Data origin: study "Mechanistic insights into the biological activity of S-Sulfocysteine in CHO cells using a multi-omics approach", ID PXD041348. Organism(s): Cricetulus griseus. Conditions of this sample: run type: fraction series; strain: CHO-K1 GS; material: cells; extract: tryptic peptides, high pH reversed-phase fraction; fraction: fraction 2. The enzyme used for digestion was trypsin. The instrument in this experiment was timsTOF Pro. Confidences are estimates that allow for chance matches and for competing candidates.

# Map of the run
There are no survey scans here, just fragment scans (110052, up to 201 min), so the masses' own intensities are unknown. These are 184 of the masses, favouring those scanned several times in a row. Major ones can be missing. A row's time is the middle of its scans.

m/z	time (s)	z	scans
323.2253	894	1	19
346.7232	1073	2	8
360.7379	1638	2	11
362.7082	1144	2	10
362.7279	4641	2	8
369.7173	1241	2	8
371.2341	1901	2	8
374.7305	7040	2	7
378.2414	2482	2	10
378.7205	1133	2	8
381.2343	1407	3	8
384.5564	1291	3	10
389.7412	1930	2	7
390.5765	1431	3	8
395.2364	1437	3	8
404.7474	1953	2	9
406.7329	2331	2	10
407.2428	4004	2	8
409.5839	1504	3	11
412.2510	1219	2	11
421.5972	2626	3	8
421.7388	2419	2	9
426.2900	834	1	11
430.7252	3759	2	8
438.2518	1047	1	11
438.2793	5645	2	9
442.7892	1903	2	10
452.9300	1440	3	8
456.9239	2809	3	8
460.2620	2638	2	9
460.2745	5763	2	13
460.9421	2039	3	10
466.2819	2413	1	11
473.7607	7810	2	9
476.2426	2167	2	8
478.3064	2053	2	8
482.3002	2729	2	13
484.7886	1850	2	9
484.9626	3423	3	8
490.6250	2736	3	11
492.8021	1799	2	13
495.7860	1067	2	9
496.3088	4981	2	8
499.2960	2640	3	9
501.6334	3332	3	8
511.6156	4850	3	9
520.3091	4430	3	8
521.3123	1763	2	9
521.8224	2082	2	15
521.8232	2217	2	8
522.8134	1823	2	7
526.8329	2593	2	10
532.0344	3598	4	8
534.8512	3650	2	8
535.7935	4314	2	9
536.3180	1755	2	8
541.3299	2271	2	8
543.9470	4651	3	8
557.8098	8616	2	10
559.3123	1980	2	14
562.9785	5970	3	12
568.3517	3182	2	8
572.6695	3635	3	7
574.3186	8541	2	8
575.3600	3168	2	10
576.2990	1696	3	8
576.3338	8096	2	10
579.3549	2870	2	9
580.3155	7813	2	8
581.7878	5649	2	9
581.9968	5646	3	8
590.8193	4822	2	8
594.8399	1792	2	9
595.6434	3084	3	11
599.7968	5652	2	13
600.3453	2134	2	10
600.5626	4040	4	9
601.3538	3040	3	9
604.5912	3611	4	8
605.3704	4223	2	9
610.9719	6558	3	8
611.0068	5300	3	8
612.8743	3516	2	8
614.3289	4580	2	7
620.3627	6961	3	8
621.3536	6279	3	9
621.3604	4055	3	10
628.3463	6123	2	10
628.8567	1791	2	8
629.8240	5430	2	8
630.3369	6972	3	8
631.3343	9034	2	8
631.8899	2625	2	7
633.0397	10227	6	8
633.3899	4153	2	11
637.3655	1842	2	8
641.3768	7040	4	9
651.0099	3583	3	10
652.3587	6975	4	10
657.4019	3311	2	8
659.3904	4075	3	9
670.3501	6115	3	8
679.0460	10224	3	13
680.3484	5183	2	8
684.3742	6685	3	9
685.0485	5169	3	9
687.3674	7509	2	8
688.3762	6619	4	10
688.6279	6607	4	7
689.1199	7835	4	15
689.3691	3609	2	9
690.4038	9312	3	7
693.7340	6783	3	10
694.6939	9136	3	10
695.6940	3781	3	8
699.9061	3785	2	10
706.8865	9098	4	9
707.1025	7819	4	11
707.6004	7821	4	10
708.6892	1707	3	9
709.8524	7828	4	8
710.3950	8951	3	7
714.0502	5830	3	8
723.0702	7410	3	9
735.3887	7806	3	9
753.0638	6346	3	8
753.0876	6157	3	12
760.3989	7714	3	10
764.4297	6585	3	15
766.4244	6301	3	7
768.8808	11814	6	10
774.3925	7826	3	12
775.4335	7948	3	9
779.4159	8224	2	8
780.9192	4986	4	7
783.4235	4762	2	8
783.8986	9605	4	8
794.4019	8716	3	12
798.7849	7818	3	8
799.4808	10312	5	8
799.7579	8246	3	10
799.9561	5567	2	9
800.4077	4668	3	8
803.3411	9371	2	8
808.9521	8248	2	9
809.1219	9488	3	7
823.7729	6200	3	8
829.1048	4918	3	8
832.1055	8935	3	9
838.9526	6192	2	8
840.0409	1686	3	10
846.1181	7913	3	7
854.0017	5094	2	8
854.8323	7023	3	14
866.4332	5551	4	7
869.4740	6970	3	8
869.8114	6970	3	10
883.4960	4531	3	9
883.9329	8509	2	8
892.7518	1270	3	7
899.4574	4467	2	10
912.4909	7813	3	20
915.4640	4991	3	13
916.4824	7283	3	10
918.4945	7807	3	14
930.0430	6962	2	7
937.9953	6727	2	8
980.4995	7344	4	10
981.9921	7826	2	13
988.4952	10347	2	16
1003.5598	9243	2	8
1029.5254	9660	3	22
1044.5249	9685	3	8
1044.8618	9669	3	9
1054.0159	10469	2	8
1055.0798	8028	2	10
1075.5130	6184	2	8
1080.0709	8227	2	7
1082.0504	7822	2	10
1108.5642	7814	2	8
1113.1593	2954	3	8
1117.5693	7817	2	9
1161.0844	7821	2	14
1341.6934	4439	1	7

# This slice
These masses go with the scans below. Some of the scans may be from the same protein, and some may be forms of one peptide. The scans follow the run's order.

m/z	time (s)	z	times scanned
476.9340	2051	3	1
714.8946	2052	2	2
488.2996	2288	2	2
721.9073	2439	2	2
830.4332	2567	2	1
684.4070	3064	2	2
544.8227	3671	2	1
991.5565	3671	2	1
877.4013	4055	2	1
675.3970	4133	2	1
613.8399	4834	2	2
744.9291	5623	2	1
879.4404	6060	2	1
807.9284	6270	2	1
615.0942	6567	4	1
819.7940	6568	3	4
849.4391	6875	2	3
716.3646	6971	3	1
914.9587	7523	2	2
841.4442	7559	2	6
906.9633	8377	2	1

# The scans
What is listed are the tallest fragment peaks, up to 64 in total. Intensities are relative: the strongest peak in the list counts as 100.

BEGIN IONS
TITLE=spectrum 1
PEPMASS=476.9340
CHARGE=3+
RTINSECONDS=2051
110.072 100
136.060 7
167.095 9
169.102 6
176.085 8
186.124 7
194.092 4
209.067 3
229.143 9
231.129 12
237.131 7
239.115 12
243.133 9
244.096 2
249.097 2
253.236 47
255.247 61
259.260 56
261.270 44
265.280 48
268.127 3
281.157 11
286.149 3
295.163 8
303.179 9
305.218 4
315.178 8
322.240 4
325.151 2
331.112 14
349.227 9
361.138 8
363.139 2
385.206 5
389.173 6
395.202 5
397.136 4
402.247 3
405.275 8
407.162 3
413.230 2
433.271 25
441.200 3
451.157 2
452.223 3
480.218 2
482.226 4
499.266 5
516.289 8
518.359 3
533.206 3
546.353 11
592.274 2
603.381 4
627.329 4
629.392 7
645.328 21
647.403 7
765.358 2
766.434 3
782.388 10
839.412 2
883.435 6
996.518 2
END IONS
Top candidate: [+304.2071]-QLTHENVQR - near certain
What each peak is: 110.072: Imm-H, 286.149: y2-NH3, 303.179: y2, 402.247: y3, 405.275: a1, 433.271: b1, 480.218: int HENV, 499.266: y4-NH3, 516.289: y4, 518.359: a2, 546.353: b2, 629.392: b3-H2O, 645.328: y5, 647.403: b3, 765.358: y6-NH3, 782.388: y6, 883.435: y7, 996.518: y8

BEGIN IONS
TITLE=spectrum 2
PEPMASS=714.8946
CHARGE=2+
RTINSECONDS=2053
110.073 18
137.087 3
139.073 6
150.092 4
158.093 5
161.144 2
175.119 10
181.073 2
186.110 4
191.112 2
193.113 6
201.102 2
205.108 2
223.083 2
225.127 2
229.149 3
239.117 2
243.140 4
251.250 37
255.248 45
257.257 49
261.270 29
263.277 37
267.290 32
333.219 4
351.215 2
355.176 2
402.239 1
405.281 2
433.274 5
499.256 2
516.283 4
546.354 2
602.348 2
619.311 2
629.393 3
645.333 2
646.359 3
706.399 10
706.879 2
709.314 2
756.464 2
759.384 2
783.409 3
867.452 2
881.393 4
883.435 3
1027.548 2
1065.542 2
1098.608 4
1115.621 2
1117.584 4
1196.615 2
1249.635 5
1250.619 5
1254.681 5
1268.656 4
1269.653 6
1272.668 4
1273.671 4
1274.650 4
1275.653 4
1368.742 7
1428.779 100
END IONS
The same neutral mass as scan 1, at another charge and at about the same time. The peaks in common include scan 1's b1, b2, y3, y4, y5 and y7.
Top candidate: [+304.2071]-QLTHENVQR - very likely
What each peak is: 110.073: Imm-H, 158.093: y1-NH3, 175.119: y1, 402.239: y3, 405.281: a1, 433.274: b1, 499.256: y4-NH3, 516.283: y4, 546.354: b2, 629.393: b3-H2O, 645.333: y5, 883.435: y7, 1027.548: b6, 1254.681: b8, 1428.779: prec

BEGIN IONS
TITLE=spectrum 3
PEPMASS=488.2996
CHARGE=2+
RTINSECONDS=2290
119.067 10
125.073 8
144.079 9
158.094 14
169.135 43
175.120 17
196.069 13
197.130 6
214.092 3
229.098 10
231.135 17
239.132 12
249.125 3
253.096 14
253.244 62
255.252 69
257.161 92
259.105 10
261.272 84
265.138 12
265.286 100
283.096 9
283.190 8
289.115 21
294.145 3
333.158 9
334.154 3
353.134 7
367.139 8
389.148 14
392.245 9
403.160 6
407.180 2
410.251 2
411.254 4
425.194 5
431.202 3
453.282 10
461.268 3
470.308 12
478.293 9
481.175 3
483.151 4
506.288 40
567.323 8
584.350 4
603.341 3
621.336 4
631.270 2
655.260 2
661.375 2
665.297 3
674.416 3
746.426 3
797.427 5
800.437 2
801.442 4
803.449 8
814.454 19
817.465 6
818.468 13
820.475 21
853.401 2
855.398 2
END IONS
Top candidate: [+304.2071]-SGGVPVR - likely / [+304.2071]-SGGPVVR - long shot
The order of two neighbouring residues is in doubt.
What each peak is for the leading candidate: 158.094: y1-NH3, 175.120: y1, 257.161: y2-NH3, 392.245: b1, 453.282: y4-NH3, 470.308: y4, 478.293: a3, 506.288: b3, 567.323: y6-NH3, 584.350: y6

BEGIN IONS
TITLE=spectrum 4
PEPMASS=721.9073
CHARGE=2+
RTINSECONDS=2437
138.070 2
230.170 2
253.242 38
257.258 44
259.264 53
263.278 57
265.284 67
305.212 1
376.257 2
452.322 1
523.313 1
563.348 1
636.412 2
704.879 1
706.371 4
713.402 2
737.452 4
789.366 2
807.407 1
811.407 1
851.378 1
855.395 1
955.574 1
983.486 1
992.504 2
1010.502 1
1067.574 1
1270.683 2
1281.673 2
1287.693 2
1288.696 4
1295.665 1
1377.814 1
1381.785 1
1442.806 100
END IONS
Top candidate: [+304.2071]-ATNDTNAK[+304.2071] - toss-up
What each peak is: 376.257: b1, 563.348: a3, 636.412: y3, 706.371: b4, 713.402: prec-NH3++, 737.452: y4, 807.407: b5, 992.504: b7, 1067.574: y7

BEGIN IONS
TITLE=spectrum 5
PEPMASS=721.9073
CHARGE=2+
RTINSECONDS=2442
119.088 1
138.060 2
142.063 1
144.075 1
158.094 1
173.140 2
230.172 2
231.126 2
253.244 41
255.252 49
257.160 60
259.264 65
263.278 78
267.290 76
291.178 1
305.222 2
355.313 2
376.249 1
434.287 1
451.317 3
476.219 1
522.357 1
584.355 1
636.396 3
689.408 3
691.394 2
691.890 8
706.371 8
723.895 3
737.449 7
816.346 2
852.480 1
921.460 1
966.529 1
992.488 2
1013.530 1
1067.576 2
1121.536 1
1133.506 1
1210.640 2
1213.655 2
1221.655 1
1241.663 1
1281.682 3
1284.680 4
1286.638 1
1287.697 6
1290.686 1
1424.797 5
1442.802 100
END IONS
Top candidate: [+304.2071]-ATNDTNAK[+304.2071] - very likely
What each peak is: 376.249: b1, 434.287: y1-NH3, 451.317: y1, 522.357: y2, 636.396: y3, 706.371: b4, 737.449: y4, 852.480: y5, 921.460: b6, 966.529: y6, 992.488: b7, 1067.576: y7, 1442.802: prec

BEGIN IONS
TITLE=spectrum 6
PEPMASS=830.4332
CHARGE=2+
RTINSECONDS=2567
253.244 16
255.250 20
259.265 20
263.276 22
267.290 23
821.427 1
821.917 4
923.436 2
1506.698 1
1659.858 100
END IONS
Top candidate: [+304.2071]-GC[+57.0215]ATNDTNAK[+304.2071] - toss-up
What each peak is: 821.427: prec-H2O++, 821.917: prec-NH3++, 923.436: b6, 1659.858: prec

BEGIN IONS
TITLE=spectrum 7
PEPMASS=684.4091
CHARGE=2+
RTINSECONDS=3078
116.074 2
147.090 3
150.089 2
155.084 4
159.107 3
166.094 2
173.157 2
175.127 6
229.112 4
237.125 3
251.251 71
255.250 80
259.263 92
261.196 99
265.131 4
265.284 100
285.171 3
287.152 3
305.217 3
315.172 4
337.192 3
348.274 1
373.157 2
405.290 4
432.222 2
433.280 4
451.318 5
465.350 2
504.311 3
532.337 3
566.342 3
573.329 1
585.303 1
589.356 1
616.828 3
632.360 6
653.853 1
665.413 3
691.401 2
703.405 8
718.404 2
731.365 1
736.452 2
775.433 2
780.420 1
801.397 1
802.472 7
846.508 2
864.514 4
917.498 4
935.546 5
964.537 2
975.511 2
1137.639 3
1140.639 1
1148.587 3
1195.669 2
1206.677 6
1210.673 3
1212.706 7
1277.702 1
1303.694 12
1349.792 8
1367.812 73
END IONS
Top candidate: [+304.2071]-QAQAVDK[+304.2071] - very likely
What each peak is: 451.318: y1, 504.311: b2, 566.342: y2, 632.360: b3, 665.413: y3, 703.405: b4, 736.452: y4, 802.472: b5, 846.508: y5-H2O, 864.514: y5, 917.498: b6, 935.546: y6, 1367.812: prec

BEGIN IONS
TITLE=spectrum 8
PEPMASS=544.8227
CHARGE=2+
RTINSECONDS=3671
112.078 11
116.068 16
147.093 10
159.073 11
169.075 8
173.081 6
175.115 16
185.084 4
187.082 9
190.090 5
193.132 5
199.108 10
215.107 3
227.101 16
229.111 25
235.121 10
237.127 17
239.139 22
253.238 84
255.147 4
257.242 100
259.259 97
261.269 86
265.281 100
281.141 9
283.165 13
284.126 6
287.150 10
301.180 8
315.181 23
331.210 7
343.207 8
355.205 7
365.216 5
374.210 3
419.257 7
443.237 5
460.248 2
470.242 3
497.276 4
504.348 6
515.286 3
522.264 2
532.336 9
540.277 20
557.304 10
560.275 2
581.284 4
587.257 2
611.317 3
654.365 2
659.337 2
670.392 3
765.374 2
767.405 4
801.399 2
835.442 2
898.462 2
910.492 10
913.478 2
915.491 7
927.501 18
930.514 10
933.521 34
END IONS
Top candidate: [+304.2071]-NLPEGVR - very likely
What each peak is: 331.210: y3, 419.257: b1, 460.248: y4, 504.348: a2, 532.336: b2, 540.277: y5-NH3, 557.304: y5, 670.392: y6

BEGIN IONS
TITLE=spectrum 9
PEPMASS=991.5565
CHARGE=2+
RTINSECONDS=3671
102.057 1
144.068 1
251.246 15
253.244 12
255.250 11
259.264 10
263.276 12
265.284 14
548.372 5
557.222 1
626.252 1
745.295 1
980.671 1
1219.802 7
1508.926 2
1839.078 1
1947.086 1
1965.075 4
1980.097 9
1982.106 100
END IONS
Top candidate: [+42.0106]-TENSTSTPAAK[+304.2071]PK[+304.2071] - very likely
What each peak is: 144.068: b1, 548.372: y2, 557.222: b5-H2O, 745.295: b7-H2O, 980.671: y3, 1219.802: y6, 1508.926: y9, 1982.106: prec

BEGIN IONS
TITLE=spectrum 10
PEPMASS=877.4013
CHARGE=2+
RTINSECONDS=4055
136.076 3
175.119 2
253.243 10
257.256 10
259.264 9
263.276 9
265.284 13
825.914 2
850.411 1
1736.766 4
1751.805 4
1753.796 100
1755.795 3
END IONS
Top candidate: [+304.2071]-NC[+57.0215]EIC[+57.0215]GNYTYR - toss-up
What each peak is: 136.076: Imm-Y, 175.119: y1, 1753.796: prec

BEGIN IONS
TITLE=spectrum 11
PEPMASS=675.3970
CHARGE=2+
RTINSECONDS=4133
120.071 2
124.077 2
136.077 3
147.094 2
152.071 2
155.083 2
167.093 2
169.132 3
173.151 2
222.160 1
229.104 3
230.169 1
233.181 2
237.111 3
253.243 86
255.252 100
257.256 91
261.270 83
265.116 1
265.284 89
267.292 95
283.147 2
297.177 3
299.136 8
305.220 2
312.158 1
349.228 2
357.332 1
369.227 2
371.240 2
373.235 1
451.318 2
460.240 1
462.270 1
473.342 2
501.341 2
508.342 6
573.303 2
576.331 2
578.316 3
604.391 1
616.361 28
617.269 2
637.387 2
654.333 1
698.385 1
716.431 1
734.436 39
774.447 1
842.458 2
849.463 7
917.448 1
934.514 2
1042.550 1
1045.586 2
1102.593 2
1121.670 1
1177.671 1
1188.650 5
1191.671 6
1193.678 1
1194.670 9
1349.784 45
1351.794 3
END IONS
Top candidate: [+304.2071]-PVDPEGK[+304.2071] - likely
What each peak is: 451.318: y1, 473.342: a2, 501.341: b2, 508.342: y2, 616.361: b3, 637.387: y3, 716.431: y4-H2O, 734.436: y4, 842.458: b5, 849.463: y5, 1349.784: prec

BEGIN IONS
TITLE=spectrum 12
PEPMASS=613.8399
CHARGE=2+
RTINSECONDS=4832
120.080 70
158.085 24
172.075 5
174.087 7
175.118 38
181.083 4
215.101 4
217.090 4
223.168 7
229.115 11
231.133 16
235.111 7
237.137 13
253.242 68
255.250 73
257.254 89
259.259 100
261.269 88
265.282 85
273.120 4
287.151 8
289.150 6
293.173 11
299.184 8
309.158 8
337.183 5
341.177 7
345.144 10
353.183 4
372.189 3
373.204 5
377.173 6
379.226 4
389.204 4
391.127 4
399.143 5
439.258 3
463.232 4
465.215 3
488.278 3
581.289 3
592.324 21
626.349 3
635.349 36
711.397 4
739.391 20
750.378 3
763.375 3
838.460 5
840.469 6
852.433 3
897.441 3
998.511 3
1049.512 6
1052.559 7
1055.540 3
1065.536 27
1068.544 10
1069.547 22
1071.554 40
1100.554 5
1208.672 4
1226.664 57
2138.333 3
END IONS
Top candidate: [+304.2071]-ATDFVVDR - near certain
What each peak is: 120.080: Imm-F, 175.118: y1, 273.120: y2-NH3, 372.189: y3-NH3, 488.278: y4, 592.324: b3, 635.349: y5, 711.397: a4, 739.391: b4, 750.378: y6, 838.460: b5, 1052.559: b7, 1226.664: prec

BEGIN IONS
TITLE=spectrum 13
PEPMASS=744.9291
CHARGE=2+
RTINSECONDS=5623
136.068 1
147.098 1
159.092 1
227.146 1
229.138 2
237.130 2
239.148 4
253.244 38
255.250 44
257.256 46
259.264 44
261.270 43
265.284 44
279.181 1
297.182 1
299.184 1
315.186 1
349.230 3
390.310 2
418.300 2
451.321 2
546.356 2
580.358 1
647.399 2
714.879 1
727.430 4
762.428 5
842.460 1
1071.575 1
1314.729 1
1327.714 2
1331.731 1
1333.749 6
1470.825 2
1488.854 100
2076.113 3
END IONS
Top candidate: [+304.2071]-IQTDFEK[+304.2071] - very likely
What each peak is: 390.310: a1, 418.300: b1, 451.321: y1, 546.356: b2, 580.358: y2, 647.399: b3, 727.430: y3, 762.428: b4, 842.460: y4, 1071.575: y6, 1488.854: prec

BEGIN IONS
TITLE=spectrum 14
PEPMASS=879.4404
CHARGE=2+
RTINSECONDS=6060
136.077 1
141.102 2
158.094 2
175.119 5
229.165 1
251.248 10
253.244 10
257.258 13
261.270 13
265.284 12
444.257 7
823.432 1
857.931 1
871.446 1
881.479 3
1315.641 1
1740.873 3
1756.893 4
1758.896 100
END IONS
Top candidate: unidentified

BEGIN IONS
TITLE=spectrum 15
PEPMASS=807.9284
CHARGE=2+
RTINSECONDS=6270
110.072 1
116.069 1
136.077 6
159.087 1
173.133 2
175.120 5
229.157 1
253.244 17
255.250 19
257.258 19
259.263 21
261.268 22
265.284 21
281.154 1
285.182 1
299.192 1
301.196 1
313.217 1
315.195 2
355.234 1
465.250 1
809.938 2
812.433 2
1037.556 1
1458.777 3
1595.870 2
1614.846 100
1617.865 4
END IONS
Top candidate: [+304.2071]-C[+57.0215]LYALEEGTVR - very likely
What each peak is: 136.077: Imm-Y, 175.120: y1, 281.154: y5++, 465.250: b1, 812.433: b4, 1614.846: prec

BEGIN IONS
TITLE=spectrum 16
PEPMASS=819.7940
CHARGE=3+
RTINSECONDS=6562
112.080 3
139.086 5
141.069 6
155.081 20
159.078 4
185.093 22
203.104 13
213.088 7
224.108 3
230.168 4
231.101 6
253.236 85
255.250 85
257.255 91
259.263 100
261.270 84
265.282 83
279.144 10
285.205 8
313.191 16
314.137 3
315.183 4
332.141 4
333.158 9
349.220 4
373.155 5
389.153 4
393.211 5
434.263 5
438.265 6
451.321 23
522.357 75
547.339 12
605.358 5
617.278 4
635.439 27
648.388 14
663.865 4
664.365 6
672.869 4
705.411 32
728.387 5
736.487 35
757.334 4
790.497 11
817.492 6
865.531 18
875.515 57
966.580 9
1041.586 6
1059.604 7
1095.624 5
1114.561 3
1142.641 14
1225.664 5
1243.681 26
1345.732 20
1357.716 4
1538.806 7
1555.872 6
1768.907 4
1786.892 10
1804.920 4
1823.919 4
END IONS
Top candidate: [+304.2071]-EITGIGPSTTTETETIAK[+304.2071] - near certain
What each peak is: 434.263: b1, 451.321: y1, 522.357: y2, 547.339: b2, 617.278: int PSTTTE, 635.439: y3, 648.388: b3, 705.411: b4, 736.487: y4, 865.531: y5, 875.515: b6, 966.580: y6, 1041.586: b8-H2O, 1059.604: b8, 1095.624: y7, 1142.641: b9-H2O, 1243.681: b10-H2O, 1804.920: b15-H2O

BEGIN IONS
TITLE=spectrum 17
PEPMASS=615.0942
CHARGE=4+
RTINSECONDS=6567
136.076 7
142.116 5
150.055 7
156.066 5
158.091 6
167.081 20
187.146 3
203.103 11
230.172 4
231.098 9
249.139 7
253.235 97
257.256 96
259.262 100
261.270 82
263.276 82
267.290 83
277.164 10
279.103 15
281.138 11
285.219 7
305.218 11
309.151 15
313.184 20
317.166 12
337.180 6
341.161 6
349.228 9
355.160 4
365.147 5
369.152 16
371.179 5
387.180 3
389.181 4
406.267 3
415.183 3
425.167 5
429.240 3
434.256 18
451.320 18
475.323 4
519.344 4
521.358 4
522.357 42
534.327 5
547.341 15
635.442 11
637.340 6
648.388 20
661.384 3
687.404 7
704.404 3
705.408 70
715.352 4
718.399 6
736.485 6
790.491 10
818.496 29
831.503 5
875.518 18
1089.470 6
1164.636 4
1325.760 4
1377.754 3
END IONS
The same neutral mass as scan 16, at another charge and at about the same time. Recurring here: that scan's b2, b3, b4, b6, y1, y2, y3 and y4.
Top candidate: [+304.2071]-EITGIGPSTTTETETIAK[+304.2071] - near certain
What each peak is: 406.267: a1, 434.256: b1, 451.320: y1, 519.344: a2, 522.357: y2, 547.341: b2, 635.442: y3, 648.388: b3, 687.404: b4-H2O, 705.408: b4, 736.485: y4, 818.496: b5, 875.518: b6

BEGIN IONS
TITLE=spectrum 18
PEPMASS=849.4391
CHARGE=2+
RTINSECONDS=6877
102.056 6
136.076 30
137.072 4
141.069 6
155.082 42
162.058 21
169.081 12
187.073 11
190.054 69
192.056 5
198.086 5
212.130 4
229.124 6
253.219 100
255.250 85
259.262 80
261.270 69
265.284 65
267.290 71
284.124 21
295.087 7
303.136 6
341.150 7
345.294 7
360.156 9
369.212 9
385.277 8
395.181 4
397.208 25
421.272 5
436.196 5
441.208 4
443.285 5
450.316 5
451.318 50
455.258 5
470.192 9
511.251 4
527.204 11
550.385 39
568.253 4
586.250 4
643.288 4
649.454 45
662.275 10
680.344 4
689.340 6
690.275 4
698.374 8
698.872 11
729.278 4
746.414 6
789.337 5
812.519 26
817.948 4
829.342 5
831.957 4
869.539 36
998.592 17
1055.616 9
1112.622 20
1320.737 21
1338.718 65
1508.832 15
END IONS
Top candidate: [+42.0106]-M[+15.9949]LGPEGGEGYVVK[+304.2071] - near certain
What each peak is: 102.056: Imm-E, 136.076: Imm-Y, 162.058: a1, 190.054: b1, 284.124: int GPE, 303.136: b2, 360.156: b3, 397.208: int LGPE, 451.318: y1, 527.204: int PEGGEG, 550.385: y2, 568.253: b5-H2O, 586.250: b5, 649.454: y3, 698.374: y11++, 698.872: y11++ 13C, 746.414: y12-NH3++, 812.519: y4, 829.342: b8, 869.539: y5, 998.592: y6, 1055.616: y7, 1112.622: y8, 1338.718: y10, 1508.832: y12

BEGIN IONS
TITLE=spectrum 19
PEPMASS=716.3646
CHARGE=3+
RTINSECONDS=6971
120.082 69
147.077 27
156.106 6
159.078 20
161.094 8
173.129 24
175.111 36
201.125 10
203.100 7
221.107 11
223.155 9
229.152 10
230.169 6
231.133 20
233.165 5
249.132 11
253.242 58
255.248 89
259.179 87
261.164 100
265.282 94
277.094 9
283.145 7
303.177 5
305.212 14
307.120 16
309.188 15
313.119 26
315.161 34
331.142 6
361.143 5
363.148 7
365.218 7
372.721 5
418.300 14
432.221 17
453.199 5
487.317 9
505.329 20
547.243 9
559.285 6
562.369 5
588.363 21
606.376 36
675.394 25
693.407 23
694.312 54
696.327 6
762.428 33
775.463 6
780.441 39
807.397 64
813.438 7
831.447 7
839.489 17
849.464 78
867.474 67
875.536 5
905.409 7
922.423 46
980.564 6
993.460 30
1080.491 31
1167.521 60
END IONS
Top candidate: [+304.2071]-LSTSSSISSADLFDEQR - near certain
What each peak is: 120.082: Imm-F, 303.177: y2, 305.212: cleaved tag, 363.148: int STSS, 418.300: b1, 432.221: y3, 453.199: y7-NH3++, 487.317: b2-H2O, 505.329: b2, 547.243: y4, 588.363: b3-H2O, 606.376: b3, 675.394: b4-H2O, 693.407: b4, 694.312: y5, 762.428: b5-H2O, 780.441: b5, 807.397: y6, 849.464: b6-H2O, 867.474: b6, 922.423: y7, 980.564: b7, 993.460: y8, 1080.491: y9, 1167.521: y10

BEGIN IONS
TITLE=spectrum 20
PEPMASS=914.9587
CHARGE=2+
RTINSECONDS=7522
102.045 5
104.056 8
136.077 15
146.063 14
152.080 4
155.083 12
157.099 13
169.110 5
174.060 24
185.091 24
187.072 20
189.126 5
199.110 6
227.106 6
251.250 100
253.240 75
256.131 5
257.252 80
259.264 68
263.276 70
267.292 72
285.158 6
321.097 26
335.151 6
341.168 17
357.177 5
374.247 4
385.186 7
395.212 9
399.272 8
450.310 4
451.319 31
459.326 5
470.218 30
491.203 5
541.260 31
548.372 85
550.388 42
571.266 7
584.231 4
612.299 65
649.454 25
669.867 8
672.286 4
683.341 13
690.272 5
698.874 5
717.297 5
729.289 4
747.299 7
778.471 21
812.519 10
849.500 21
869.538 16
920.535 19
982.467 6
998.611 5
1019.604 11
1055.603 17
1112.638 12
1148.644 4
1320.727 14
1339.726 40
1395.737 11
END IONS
Relative to scan 18, the neutral mass is about 131.04 Da heavier. The peaks in common include scan 18's y1, y2, y3, y4, y5, y7 and y8. Shifted by that mass: scan 18's b1 to 321.097 (b2 here), b3 to 491.203 (b4 here), b5 to 717.297 (b6 here).
Top candidate: [+42.0106]-MM[+15.9949]LGPEGGEGYVVK[+304.2071] - very likely
What each peak is: 136.077: Imm-Y, 146.063: a1, 174.060: b1, 321.097: b2, 451.319: y1, 491.203: b4, 550.388: y2, 649.454: y3, 669.867: y10++, 717.297: b6, 812.519: y4, 869.538: y5, 1055.603: y7, 1112.638: y8, 1320.727: y10-H2O, 1395.737: y11

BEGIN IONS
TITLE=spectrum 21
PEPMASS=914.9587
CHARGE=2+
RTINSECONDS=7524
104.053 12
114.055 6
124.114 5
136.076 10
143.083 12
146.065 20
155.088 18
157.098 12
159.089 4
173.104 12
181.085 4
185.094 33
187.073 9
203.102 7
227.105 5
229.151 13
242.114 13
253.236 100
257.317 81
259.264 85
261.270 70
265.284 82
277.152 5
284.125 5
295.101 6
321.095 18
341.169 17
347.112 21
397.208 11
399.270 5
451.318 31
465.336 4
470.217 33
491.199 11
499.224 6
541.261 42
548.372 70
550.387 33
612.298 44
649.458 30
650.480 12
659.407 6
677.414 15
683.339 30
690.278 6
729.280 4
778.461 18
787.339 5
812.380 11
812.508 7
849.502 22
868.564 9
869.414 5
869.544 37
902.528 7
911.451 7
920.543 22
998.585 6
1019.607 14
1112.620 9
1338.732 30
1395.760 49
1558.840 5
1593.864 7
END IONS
Same precursor as scan 20 and at about the same time. The peaks in common include scan 20's b4, y1, y2, y3, y4, y5, y8 and y11.
Top candidate: [+42.0106]-MM[+15.9949]LGPEGGEGYVVK[+304.2071] - likely / [+42.0106]-M[+15.9949]MLGPEGGEGYVVK[+304.2071] - long shot
The site of the modification is ambiguous.
What each peak is for the leading candidate: 104.053: Imm-M, 136.076: Imm-Y, 146.065: a1, 284.125: int GPE, 321.095: b2, 397.208: int LGPE, 451.318: y1, 491.199: b4, 550.387: y2, 649.458: y3, 812.508: y4, 869.544: y5, 998.585: y6, 1112.620: y8, 1338.732: y10, 1395.760: y11

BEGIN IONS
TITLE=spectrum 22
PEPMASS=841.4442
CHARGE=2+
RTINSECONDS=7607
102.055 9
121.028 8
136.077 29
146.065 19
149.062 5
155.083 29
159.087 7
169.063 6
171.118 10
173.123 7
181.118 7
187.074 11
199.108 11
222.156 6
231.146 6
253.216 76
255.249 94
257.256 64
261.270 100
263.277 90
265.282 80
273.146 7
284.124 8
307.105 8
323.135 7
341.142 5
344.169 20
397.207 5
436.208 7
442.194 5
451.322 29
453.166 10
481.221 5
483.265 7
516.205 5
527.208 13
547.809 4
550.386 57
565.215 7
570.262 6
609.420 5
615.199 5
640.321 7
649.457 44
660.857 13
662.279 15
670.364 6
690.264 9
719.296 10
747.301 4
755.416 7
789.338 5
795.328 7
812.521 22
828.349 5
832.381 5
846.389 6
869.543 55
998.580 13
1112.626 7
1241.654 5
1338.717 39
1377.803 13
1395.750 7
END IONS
Against scan 18, the neutral mass is about 15.99 Da lighter. The peaks in common include that scan's y1, y2, y3, y4, y5, y6, y8 and y10. Moved by the same mass: that scan's b3 to 344.169, b5 to 570.262.
Top candidate: [+42.0106]-MLGPEGGEGYVVK[+304.2071] - near certain
What each peak is: 102.055: Imm-E, 136.077: Imm-Y, 146.065: a1, 284.124: int GPE, 344.169: b3, 397.207: int LGPE, 451.322: y1, 527.208: int PEGGEG, 547.809: y8-H2O++, 550.386: y2, 570.262: b5, 649.457: y3, 660.857: y10-H2O++, 795.328: b8-H2O, 812.521: y4, 869.543: y5, 998.580: y6, 1112.626: y8, 1241.654: y9, 1338.717: y10, 1395.750: y11

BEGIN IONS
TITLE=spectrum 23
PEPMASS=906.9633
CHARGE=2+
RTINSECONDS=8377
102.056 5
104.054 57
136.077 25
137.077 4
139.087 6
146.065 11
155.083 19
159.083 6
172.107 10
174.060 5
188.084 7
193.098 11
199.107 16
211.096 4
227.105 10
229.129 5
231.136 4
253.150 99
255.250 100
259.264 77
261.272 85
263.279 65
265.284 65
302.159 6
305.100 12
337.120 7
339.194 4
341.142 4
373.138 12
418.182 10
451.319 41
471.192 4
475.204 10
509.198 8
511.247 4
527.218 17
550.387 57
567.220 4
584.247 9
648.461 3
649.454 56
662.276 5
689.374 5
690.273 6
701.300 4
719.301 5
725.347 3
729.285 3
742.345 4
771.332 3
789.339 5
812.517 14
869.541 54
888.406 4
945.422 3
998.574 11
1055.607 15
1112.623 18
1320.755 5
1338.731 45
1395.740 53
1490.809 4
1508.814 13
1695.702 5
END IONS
Compared with scan 20, this peptide measures about 15.99 Da lighter. Recurring here: that scan's y1, y2, y3, y4, y5, y7, y8 and y11. Shifted by that mass: scan 20's b2 to 305.100, b4 to 475.204, b6 to 701.300.
Top candidate: [+42.0106]-MMLGPEGGEGYVVK[+304.2071] - near certain
What each peak is: 102.056: Imm-E, 104.054: Imm-M, 136.077: Imm-Y, 146.065: a1, 155.083: int GP, 174.060: b1, 305.100: b2, 341.142: int GPEG, 418.182: b3, 451.319: y1, 475.204: b4, 550.387: y2, 649.454: y3, 689.374: y11-H2O++, 701.300: b6, 812.517: y4, 869.541: y5, 998.574: y6, 1055.607: y7, 1112.623: y8, 1338.731: y10, 1395.740: y11, 1490.809: y12-H2O, 1508.814: y12

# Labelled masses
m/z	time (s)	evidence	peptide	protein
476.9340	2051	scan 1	[+304.2071]-QLTHENVQR	Sf3a3
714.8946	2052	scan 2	[+304.2071]-QLTHENVQR	Sf3a3
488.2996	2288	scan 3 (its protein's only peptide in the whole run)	[+304.2071]-SGGVPVR (uncertain)	NACHT, LRR and PYD domains-containing protein 1a isoform X2 (A0A9J7KBZ1), if the peptide is right (rests on one peptide)
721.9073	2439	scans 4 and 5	[+304.2071]-ATNDTNAK[+304.2071]	Arfgap3
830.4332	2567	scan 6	[+304.2071]-GC[+57.0215]ATNDTNAK[+304.2071] (uncertain)	Arfgap3, if the peptide is right
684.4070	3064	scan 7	[+304.2071]-QAQAVDK[+304.2071]	Arfgap3
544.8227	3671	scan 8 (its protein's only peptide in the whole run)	[+304.2071]-NLPEGVR	Ncor1 (rests on one peptide)
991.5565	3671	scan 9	[+42.0106]-TENSTSTPAAK[+304.2071]PK[+304.2071]	Histone H1.0 (G3I501)
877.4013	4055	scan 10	[+304.2071]-NC[+57.0215]EIC[+57.0215]GNYTYR (uncertain)	Sf3a3, if the peptide is right
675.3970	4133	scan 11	[+304.2071]-PVDPEGK[+304.2071] (uncertain)	Hnrnpf, if the peptide is right
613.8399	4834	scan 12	[+304.2071]-ATDFVVDR	Idh2
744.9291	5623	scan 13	[+304.2071]-IQTDFEK[+304.2071]	Sf3a3
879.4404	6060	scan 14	unassigned	-
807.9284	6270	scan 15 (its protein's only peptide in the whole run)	[+304.2071]-C[+57.0215]LYALEEGTVR	Large ribosomal subunit protein bL27m (A0A8C2MLB9) (rests on one peptide)
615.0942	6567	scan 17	[+304.2071]-EITGIGPSTTTETETIAK[+304.2071]	Vps26a
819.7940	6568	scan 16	[+304.2071]-EITGIGPSTTTETETIAK[+304.2071]	Vps26a
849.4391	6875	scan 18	[+42.0106]-M[+15.9949]LGPEGGEGYVVK[+304.2071]	Hnrnpf
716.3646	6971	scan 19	[+304.2071]-LSTSSSISSADLFDEQR	Arfgap3
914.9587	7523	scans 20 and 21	[+42.0106]-MM[+15.9949]LGPEGGEGYVVK[+304.2071]	Hnrnpf
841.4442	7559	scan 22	[+42.0106]-MLGPEGGEGYVVK[+304.2071]	Hnrnpf
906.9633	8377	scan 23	[+42.0106]-MMLGPEGGEGYVVK[+304.2071]	Hnrnpf

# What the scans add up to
- Scans 1, 2 and 13: 2 peptides of Splicing factor 3A subunit 3 (Sf3a3, G3HE04). These scans cover residues 213-219 and 339-347 of its 501 residues. Scan 10 may belong here too.
- Scans 5, 7 and 19: 3 peptides of ADP-ribosylation factor GTPase-activating protein 3 (Arfgap3, G3HXT1). These scans cover residues 97-104, 248-254 and 451-467 of its 517 residues. Scans 4 and 6 may belong here too.
- Scans 18, 20, 21, 22 and 23: 2 peptides of Heterogeneous nuclear ribonucleoprotein F (Hnrnpf, A0A8C2M9S5). These scans cover residues 1-14 of its 415 residues. Scan 11 may belong here too.